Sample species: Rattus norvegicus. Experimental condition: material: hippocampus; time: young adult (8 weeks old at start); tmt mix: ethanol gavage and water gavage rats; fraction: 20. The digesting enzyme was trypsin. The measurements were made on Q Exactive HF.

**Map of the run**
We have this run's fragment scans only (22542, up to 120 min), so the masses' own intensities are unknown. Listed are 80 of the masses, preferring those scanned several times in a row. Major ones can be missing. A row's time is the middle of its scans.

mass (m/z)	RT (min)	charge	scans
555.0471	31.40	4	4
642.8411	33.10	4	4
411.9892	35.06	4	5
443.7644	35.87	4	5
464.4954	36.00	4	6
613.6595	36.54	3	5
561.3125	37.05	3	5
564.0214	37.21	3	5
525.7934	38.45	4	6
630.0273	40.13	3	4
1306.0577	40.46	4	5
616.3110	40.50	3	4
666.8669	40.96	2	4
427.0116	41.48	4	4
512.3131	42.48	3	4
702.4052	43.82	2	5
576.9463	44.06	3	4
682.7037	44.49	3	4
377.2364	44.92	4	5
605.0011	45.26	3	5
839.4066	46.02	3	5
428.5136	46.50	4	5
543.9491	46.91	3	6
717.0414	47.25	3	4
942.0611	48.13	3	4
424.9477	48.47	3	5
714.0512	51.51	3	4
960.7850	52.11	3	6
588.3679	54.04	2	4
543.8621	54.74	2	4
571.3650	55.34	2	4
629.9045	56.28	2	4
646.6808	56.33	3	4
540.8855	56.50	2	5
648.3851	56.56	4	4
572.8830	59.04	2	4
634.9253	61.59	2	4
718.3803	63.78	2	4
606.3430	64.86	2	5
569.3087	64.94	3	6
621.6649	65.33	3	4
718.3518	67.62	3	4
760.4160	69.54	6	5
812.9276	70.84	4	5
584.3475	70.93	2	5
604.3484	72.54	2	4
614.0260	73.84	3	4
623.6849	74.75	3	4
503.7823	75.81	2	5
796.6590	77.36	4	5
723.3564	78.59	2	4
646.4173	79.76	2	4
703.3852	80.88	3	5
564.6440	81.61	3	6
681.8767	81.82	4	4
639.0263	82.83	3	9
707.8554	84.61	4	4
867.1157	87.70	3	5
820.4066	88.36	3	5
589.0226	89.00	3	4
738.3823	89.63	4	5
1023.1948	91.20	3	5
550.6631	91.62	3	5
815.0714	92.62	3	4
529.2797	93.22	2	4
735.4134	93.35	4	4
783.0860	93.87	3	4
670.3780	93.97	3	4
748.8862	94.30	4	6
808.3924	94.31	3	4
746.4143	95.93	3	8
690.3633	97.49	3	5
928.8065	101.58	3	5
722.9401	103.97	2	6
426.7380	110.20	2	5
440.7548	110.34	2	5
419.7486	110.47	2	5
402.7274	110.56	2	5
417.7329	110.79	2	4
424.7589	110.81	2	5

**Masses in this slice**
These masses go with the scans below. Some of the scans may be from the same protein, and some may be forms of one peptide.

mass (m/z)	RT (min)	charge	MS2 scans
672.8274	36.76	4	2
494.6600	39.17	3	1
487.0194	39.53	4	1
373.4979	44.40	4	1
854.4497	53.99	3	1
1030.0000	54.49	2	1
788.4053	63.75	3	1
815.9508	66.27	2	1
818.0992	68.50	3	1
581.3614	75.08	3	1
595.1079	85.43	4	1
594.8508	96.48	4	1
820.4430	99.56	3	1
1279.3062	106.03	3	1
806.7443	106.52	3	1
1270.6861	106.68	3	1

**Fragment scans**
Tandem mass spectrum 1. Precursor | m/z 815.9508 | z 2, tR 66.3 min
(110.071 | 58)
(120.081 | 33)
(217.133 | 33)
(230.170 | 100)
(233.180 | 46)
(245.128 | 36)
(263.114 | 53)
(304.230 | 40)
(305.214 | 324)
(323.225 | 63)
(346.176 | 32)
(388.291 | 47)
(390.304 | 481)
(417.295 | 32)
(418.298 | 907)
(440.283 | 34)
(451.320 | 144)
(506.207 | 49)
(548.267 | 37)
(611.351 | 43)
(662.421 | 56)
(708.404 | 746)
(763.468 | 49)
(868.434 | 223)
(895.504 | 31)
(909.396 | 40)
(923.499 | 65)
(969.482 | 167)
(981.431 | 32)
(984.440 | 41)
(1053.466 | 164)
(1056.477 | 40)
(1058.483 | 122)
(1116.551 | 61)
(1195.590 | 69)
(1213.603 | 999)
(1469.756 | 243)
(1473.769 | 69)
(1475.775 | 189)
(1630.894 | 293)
What each peak is: 120.081 immonium F, 217.133 int. PF-CO, 245.128 int. PF, 305.214 tag ion, 346.176 int. PFT, 390.304 a1, 418.298 b1, 451.320 y1, 506.207 int. PFTC(cam), 611.351 y2, 662.421 b3, 708.404 y3, 763.468 b4, 868.434 y4, 895.504 a5, 923.499 b5, 969.482 y5, 1116.551 y6, 1195.590 y7-H2O, 1213.603 y7, 1630.894 prec
Peptide call: (tmtpro)-IPFTC(cam)PC(cam)K(tmtpro) 99%

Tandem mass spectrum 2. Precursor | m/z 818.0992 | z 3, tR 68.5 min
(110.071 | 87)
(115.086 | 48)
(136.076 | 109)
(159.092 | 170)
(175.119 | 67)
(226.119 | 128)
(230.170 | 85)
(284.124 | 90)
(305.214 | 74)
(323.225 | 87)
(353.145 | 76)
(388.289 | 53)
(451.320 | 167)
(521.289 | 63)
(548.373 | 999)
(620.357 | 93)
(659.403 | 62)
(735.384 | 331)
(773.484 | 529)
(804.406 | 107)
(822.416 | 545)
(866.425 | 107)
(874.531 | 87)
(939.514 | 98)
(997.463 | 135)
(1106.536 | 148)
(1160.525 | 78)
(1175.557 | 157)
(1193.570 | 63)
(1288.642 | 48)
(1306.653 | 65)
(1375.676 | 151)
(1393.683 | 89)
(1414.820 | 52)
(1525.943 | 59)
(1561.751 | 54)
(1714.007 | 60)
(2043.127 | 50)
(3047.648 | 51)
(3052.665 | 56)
What each peak is: 159.092 immonium W, 226.119 int. PQ, 284.124 int. PGE, 305.214 tag ion, 451.320 y1, 521.289 b2, 548.373 y2, 620.357 b3, 659.403 y3-NH3, 735.384 b4, 773.484 y4, 804.406 b5-H2O, 822.416 b5, 874.531 y5
Peptide call: (tmtpro)-SEVDSPGESLSWTPQPK(tmtpro) 99%

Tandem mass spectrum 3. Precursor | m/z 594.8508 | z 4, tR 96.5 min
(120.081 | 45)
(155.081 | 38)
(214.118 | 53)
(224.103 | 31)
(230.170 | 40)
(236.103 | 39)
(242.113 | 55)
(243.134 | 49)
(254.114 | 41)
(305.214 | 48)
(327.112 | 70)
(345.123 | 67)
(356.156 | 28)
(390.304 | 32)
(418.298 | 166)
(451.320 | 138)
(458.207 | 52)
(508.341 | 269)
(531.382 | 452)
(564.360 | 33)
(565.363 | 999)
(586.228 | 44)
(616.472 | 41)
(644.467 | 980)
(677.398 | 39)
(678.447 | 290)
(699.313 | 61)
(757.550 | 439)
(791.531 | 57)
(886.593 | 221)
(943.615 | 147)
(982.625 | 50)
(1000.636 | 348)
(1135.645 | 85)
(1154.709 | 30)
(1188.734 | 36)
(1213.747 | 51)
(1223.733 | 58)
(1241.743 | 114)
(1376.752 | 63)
What each peak is: 155.081 int. GP, 224.103 int. PGS-H2O, 242.113 int. PGS, 243.134 int. LE, 305.214 tag ion, 327.112 int. PSC(cam)-H2O, 345.123 int. PSC(cam), 390.304 a1, 418.298 b1, 451.320 y1, 458.207 int. PSC(cam)L, 508.341 y2, 531.382 b2, 565.363 y3, 586.228 int. PGSPSC(cam), 616.472 a3, 644.467 b3, 678.447 y4, 757.550 b4, 791.531 y5, 886.593 b5, 943.615 b6, 982.625 b7-H2O, 1000.636 b7, 1135.645 y8, 1154.709 b9, 1213.747 a10, 1223.733 b10-H2O, 1241.743 b10, 1376.752 y11
Peptide call: (tmtpro)-LLLLEGGPGSPSC(cam)LLGGK(tmtpro) 99%

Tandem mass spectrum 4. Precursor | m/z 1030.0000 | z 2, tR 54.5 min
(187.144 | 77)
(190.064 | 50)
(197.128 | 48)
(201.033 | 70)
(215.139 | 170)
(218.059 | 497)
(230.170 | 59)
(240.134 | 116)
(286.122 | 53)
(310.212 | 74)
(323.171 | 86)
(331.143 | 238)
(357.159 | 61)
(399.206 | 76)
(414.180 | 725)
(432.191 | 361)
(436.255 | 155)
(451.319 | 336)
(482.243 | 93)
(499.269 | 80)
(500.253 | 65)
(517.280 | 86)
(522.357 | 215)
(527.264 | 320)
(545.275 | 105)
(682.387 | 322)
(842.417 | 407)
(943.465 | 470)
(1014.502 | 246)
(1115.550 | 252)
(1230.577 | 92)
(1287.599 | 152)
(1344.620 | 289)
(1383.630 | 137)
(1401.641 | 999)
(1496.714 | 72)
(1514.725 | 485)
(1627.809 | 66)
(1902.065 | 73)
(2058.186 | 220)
What each peak is: 187.144 int. IT-CO, 190.064 a2, 197.128 int. IT-H2O, 215.139 int. IT, 218.059 b2, 331.143 b3, 414.180 b4-H2O, 432.191 b4, 451.319 y1, 517.280 a5, 522.357 y2, 527.264 b5-H2O, 545.275 b5, 682.387 y3, 842.417 y4, 943.465 y5, 1014.502 y6, 1115.550 y7, 1230.577 y8, 1287.599 y9, 1344.620 y10, 1383.630 y11-H2O, 1401.641 y11, 1496.714 y12-H2O, 1514.725 y12, 1627.809 y13
Peptide call: GC(cam)ITIIGGGDTATC(cam)C(cam)AK(tmtpro) 99%

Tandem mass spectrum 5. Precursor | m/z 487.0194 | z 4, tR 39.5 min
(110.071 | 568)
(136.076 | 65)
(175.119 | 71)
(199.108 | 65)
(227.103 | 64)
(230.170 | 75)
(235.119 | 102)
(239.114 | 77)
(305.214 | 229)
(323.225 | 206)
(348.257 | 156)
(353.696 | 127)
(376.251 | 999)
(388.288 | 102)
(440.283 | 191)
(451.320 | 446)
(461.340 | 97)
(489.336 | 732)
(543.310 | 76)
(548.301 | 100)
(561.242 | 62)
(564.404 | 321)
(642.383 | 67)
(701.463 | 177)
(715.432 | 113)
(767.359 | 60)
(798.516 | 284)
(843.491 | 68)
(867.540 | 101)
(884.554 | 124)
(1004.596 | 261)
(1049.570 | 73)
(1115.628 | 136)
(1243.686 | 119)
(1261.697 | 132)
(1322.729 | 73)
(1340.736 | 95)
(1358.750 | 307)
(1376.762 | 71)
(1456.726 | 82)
What each peak is: 110.071 immonium H, 199.108 int. PE-CO, 227.103 int. PE, 235.119 int. PH, 305.214 tag ion, 348.257 a1, 376.251 b1, 451.320 y1, 461.340 a2, 489.336 b2, 564.404 y2, 701.463 y3, 715.432 b4, 798.516 y4, 843.491 b5, 867.540 y5-H3PO4, 1004.596 y6-H3PO4, 1049.570 b7-H3PO4, 1261.697 y8-H3PO4, 1358.750 y9-H3PO4, 1456.726 y9
Peptide call: (tmtpro)-AIPEQHS(ph)PHLK(tmtpro) 98%

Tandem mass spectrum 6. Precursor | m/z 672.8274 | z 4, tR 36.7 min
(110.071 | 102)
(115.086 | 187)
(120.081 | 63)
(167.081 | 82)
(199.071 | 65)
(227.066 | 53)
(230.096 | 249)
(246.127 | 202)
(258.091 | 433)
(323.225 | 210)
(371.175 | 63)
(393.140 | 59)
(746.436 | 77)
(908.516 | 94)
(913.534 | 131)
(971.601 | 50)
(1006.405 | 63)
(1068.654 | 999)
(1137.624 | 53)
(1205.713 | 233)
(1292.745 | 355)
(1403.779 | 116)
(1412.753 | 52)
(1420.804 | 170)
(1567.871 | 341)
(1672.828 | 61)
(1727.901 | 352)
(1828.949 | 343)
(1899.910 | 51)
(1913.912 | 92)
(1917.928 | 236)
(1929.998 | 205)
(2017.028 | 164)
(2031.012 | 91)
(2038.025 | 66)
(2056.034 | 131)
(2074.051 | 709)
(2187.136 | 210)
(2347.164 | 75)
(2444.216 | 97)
What each peak is: 110.071 immonium H, 120.081 immonium F, 746.436 y4-H2O
Peptide call: (tmtpro)-EDPC(cam)IGSTTC(cam)FQSHPSEK(tmtpro) 60%

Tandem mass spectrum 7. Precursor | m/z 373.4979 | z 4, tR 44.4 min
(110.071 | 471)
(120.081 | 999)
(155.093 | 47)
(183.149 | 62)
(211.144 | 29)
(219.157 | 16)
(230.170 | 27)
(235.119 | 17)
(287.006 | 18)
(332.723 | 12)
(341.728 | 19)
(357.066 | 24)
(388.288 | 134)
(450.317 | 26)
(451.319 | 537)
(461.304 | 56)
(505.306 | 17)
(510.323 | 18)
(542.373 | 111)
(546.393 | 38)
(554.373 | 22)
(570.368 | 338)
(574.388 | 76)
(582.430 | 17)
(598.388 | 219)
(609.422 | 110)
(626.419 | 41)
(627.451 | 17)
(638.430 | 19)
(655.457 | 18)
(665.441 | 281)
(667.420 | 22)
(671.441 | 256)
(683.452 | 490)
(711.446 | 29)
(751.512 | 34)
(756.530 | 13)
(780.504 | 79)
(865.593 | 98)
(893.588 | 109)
What each peak is: 110.071 immonium H, 120.081 immonium F, 183.149 int. LP-CO, 211.144 int. LP, 451.319 y1, 461.304 y5²⁺, 542.373 a2, 546.393 int. K(tmtpro)L, 570.368 b2, 598.388 y2, 655.457 a3, 665.441 b3-H2O, 683.452 b3, 756.530 int. K(tmtpro)LPL, 780.504 b4, 865.593 a5, 893.588 b5
Peptide call: HK(tmtpro)LPLFK(tmtpro) 98%

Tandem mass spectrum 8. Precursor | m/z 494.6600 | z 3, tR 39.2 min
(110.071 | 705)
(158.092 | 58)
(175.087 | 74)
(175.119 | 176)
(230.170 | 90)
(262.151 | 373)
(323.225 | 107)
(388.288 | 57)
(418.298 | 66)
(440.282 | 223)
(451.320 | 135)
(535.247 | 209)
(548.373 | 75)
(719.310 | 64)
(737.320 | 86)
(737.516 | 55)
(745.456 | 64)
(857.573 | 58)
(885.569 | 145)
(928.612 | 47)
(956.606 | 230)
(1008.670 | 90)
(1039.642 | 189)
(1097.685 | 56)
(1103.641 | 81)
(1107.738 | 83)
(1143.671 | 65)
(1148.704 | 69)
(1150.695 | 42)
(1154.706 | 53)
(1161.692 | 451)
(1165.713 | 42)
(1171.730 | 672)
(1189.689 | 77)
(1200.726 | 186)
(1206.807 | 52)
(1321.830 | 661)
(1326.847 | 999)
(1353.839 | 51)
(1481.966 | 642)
What each peak is: 158.092 y1-NH3, 175.119 y1, 737.516 b1, 745.456 y7, 1008.670 b4, 1107.738 b5, 1206.807 b6, 1481.966 prec
Peptide call: (tmtpro)-K(tmtpro)GLTVVTR 90%

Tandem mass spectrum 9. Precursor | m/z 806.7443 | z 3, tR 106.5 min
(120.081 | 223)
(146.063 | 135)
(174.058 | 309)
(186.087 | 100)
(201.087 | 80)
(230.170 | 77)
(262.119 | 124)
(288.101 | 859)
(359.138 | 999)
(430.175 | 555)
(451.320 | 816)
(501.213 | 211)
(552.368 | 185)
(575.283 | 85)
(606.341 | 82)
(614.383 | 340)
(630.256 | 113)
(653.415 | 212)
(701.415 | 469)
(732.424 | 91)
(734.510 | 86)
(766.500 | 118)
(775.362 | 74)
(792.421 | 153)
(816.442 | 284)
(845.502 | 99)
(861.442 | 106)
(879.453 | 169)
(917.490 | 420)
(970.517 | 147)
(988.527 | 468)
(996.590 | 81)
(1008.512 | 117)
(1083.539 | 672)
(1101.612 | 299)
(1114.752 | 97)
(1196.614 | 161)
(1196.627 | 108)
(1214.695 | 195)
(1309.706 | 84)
What each peak is: 120.081 immonium F, 146.063 a1, 174.058 b1, 186.087 int. NA, 201.087 int. AE, 262.119 int. FN, 288.101 b2, 359.138 b3, 430.175 b4, 451.320 y1, 501.213 b5, 614.383 y2, 630.256 b6, 701.415 y3, 816.442 y4, 917.490 y5, 970.517 y6-H2O, 988.527 y6, 1101.612 y7, 1214.695 y8
Peptide call: (ac)-MNAAAEAEFNILLATDSYK(tmtpro) 99%

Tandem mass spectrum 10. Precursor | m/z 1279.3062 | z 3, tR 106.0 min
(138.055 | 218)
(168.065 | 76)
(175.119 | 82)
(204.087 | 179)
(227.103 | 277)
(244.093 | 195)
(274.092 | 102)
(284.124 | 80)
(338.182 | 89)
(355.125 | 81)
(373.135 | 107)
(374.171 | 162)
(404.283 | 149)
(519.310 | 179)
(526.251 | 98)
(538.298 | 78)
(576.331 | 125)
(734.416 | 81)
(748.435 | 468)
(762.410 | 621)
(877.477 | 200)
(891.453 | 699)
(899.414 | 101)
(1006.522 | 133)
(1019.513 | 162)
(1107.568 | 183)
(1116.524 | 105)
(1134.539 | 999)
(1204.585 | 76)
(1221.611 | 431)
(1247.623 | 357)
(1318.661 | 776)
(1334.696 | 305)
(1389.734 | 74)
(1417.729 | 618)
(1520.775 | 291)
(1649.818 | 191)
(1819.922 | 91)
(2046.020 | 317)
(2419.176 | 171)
What each peak is: 175.119 y1, 227.103 int. PE, 244.093 int. QD, 284.124 int. PEG, 338.182 y2, 355.125 int. EQD-H2O, 373.135 int. EQD, 374.171 int. PEF, 404.283 b1, 519.310 b2, 526.251 int. PEGLE, 538.298 y4, 576.331 b3, 734.416 a4, 748.435 y6, 762.410 b4, 877.477 y7, 891.453 b5, 1006.522 y8, 1019.513 b6, 1107.568 y9, 1116.524 b7-H2O, 1134.539 b7, 1204.585 y10-NH3, 1221.611 y10, 1247.623 b8, 1318.661 b9, 1334.696 y11, 1389.734 a10, 1417.729 b10, 1520.775 y12, 1649.818 y13, 1819.922 y15, 2046.020 y17, 2419.176 y20
Peptide call: (tmtpro)-VDGWEQDLAVPEFPEGLEWLNTEEPLSIYR 99%

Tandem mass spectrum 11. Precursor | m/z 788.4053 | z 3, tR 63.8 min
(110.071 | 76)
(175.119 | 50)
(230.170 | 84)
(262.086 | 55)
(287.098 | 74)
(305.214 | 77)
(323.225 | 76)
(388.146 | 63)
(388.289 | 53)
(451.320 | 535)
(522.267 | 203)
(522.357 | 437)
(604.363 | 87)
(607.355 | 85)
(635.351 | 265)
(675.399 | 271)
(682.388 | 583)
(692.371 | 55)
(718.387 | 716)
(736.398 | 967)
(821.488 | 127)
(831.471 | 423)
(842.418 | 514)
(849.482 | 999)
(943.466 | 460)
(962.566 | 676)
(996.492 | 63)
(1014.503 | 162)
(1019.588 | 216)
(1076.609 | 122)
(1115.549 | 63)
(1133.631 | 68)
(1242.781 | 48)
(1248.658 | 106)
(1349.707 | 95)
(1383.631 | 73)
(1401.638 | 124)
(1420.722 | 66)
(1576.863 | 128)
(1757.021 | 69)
Against scan 4, the neutral mass is about 304.21 Da heavier. Shared peaks include that scan's y1, y2, y3, y4, y5, y6, y7 and y11. Shifted by that mass: that scan's b2 to 522.267, b3 to 635.351, b4 to 736.398, b5 to 849.482.
What each peak is: 262.086 int. TC(cam), 287.098 int. GGGD, 305.214 tag ion, 451.320 y1, 522.267 b2, 522.357 y2, 607.355 a3, 635.351 b3, 682.388 y3, 718.387 b4-H2O, 736.398 b4, 821.488 a5, 831.471 b5-H2O, 842.418 y4, 849.482 b5, 943.466 y5, 962.566 b6, 996.492 y6-H2O, 1014.503 y6, 1019.588 b7, 1076.609 b8, 1115.549 y7, 1133.631 b9, 1248.658 b10, 1349.707 b11, 1383.631 y11-H2O, 1401.638 y11
Peptide call: (tmtpro)-GC(cam)ITIIGGGDTATC(cam)C(cam)AK(tmtpro) 99%

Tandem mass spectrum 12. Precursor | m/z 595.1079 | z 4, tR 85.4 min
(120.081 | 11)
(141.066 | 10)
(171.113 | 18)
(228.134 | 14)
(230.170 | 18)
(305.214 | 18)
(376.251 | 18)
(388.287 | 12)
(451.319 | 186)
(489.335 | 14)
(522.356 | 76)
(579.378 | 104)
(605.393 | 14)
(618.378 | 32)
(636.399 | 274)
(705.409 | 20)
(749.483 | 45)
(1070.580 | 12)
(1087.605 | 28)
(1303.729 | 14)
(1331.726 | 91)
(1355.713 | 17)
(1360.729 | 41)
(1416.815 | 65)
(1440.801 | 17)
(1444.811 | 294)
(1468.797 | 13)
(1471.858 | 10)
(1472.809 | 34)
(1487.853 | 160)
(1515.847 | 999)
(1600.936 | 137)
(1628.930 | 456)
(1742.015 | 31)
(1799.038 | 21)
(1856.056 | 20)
What each peak is: 120.081 immonium F, 171.113 int. LG, 228.134 int. LGG, 305.214 tag ion, 376.251 b1, 451.319 y1, 489.335 b2, 522.356 y2, 579.378 y3, 618.378 b3, 636.399 y4, 705.409 b4, 749.483 y5, 1070.580 b7-NH3, 1087.605 b7, 1303.729 a9, 1331.726 b9, 1416.815 a10, 1444.811 b10, 1487.853 a11, 1515.847 b11, 1600.936 a12, 1628.930 b12, 1742.015 b13, 1799.038 b14, 1856.056 b15
Peptide call: (tmtpro)-ALESPERPFLAILGGAK(tmtpro) 99%

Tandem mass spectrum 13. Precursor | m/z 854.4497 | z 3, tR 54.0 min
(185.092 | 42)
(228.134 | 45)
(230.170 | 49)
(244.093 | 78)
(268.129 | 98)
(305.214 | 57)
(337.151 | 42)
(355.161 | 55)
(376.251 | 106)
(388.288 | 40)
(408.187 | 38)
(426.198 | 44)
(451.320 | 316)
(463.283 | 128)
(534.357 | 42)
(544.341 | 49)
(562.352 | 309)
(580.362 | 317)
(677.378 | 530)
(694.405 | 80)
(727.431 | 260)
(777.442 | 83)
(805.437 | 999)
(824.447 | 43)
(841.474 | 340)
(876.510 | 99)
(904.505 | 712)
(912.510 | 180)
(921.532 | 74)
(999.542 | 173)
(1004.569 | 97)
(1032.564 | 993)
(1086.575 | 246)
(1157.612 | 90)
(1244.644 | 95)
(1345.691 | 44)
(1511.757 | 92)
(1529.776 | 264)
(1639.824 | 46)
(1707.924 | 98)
What each peak is: 185.092 int. PS, 228.134 int. QV, 244.093 int. DQ, 305.214 tag ion, 376.251 b1, 451.320 y1, 463.283 b2, 534.357 a3, 544.341 b3-H2O, 562.352 b3, 580.362 y2, 677.378 b4, 727.431 y3, 777.442 a5, 805.437 b5, 824.447 y4-NH3, 841.474 y4, 876.510 a6, 904.505 b6, 912.510 y5, 999.542 y6, 1004.569 a7, 1032.564 b7, 1086.575 y7, 1157.612 y8, 1244.644 y9, 1345.691 y10, 1511.757 y12-H2O, 1529.776 y12, 1639.824 y13-H2O
Peptide call: (tmtpro)-ASVDQVQPSTSASSANFEK(tmtpro) 99%

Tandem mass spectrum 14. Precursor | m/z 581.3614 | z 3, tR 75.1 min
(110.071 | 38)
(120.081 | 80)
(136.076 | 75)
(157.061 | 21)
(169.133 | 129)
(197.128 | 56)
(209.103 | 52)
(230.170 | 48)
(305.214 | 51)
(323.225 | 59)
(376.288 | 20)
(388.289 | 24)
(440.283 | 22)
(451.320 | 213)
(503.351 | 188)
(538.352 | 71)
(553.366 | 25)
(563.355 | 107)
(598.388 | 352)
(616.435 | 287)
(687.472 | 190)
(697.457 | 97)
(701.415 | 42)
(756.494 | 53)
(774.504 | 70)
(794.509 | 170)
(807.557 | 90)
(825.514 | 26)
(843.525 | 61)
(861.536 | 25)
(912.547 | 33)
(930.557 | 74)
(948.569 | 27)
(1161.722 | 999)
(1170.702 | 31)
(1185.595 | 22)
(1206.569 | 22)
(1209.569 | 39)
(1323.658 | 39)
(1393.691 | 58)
What each peak is: 120.081 immonium F, 169.133 int. PV-CO, 197.128 int. PV, 305.214 tag ion, 376.288 a1, 451.320 y1, 503.351 b2, 598.388 y2, 616.435 b3, 687.472 b4, 697.457 y3, 756.494 b5-H2O, 774.504 b5, 794.509 y4, 843.525 b6-H2O, 861.536 b6, 930.557 b7-H2O, 948.569 b7
Peptide call: (tmtpro)-VVLASSSPVFK(tmtpro) 99%

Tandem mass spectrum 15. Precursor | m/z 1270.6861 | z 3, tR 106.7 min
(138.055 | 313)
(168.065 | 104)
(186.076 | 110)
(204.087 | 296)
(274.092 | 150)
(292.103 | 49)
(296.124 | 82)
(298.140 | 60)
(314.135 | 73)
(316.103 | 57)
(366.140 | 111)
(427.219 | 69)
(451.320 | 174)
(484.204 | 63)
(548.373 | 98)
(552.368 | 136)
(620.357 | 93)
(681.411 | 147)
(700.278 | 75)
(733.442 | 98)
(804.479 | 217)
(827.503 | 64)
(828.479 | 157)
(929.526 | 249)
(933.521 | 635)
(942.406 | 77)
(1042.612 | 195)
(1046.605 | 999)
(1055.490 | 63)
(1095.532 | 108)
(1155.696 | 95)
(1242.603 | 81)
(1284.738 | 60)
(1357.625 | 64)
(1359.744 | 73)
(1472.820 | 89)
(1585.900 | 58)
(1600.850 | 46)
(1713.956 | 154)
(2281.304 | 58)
What each peak is: 296.124 int. PSE-H2O, 298.140 int. APE, 314.135 int. PSE, 427.219 int. ELPS, 451.320 y1, 484.204 int. PEAAD, 552.368 y2, 620.357 b3, 681.411 y3, 733.442 b4, 804.479 b5, 828.479 y4, 929.526 y5, 933.521 b6, 1042.612 y6, 1046.605 b7, 1155.696 y7, 1284.738 y8, 1359.744 b10, 1472.820 b11, 1585.900 b12, 1713.956 b14
Peptide call: (tmtpro)-VTDLAELPSEILGAPEAADTDLEILTFETK(tmtpro) 99%

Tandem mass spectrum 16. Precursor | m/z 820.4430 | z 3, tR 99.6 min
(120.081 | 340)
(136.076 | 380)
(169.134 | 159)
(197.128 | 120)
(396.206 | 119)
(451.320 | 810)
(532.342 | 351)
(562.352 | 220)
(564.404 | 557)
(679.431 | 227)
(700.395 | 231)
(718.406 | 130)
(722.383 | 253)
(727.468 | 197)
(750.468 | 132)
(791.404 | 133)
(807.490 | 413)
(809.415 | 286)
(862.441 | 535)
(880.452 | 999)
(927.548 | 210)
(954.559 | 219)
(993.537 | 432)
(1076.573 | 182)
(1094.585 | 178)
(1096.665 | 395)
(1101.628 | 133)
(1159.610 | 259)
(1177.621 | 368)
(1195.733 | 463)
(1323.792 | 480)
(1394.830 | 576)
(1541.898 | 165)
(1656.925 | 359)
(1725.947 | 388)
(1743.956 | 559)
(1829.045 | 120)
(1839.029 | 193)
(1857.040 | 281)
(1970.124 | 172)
What each peak is: 120.081 immonium F, 136.076 immonium Y, 451.320 y1, 562.352 b3, 564.404 y2, 679.431 y3, 722.383 b4, 750.468 y4, 791.404 b5-H2O, 807.490 y5, 809.415 b5, 862.441 b6-H2O, 880.452 b6, 954.559 y6, 993.537 b7, 1076.573 b8-H2O, 1094.585 b8, 1101.628 y7, 1177.621 b9-H2O
Peptide call: (tmtpro)-SGLC(cam)SALTTYFFGADLK(tmtpro) 99%

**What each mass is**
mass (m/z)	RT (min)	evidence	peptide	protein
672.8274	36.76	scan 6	(tmtpro)-EDPC(cam)IGSTTC(cam)FQSHPSEK(tmtpro) (uncertain)	Gjc3, if the peptide is right
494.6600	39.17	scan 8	(tmtpro)-K(tmtpro)GLTVVTR	Hectd4
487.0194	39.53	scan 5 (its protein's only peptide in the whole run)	(tmtpro)-AIPEQHS(ph)PHLK(tmtpro)	Ncor2 (rests on one peptide)
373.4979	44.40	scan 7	HK(tmtpro)LPLFK(tmtpro)	Gjc3
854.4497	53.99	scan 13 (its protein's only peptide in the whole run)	(tmtpro)-ASVDQVQPSTSASSANFEK(tmtpro)	Znf830 (rests on one peptide)
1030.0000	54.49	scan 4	GC(cam)ITIIGGGDTATC(cam)C(cam)AK(tmtpro)	Pgk1
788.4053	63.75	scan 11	(tmtpro)-GC(cam)ITIIGGGDTATC(cam)C(cam)AK(tmtpro)	Pgk1
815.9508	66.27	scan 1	(tmtpro)-IPFTC(cam)PC(cam)K(tmtpro)	Hectd4
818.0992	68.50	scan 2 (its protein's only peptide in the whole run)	(tmtpro)-SEVDSPGESLSWTPQPK(tmtpro)	KIAA1671 homolog (A0A0G2JZ88) (rests on one peptide)
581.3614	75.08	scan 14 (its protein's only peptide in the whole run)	(tmtpro)-VVLASSSPVFK(tmtpro)	Keap1 (rests on one peptide)
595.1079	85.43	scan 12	(tmtpro)-ALESPERPFLAILGGAK(tmtpro)	Pgk1
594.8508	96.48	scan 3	(tmtpro)-LLLLEGGPGSPSC(cam)LLGGK(tmtpro)	Hectd4
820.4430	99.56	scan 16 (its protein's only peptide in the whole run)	(tmtpro)-SGLC(cam)SALTTYFFGADLK(tmtpro)	Micu1 (rests on one peptide)
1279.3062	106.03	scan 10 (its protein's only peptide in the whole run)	(tmtpro)-VDGWEQDLAVPEFPEGLEWLNTEEPLSIYR	Nhlrc2 (rests on one peptide)
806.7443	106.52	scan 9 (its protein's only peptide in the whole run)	(ac)-MNAAAEAEFNILLATDSYK(tmtpro)	Nampt (rests on one peptide)
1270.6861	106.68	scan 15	(tmtpro)-VTDLAELPSEILGAPEAADTDLEILTFETK(tmtpro)	Hectd4

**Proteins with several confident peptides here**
- Scans 1, 3, 8 and 15: 4 peptides of HECT domain E3 ubiquitin protein ligase 4 (Hectd4, A0A8I5ZZM0). These scans cover residues 121-150, 347-364, 2845-2852 and 4431-4438 of its 4506 residues.
- Scans 4, 11 and 12: 2 peptides of Phosphoglycerate kinase 1 (Pgk1, P16617). These scans cover residues 200-216 and 366-382 of its 417 residues.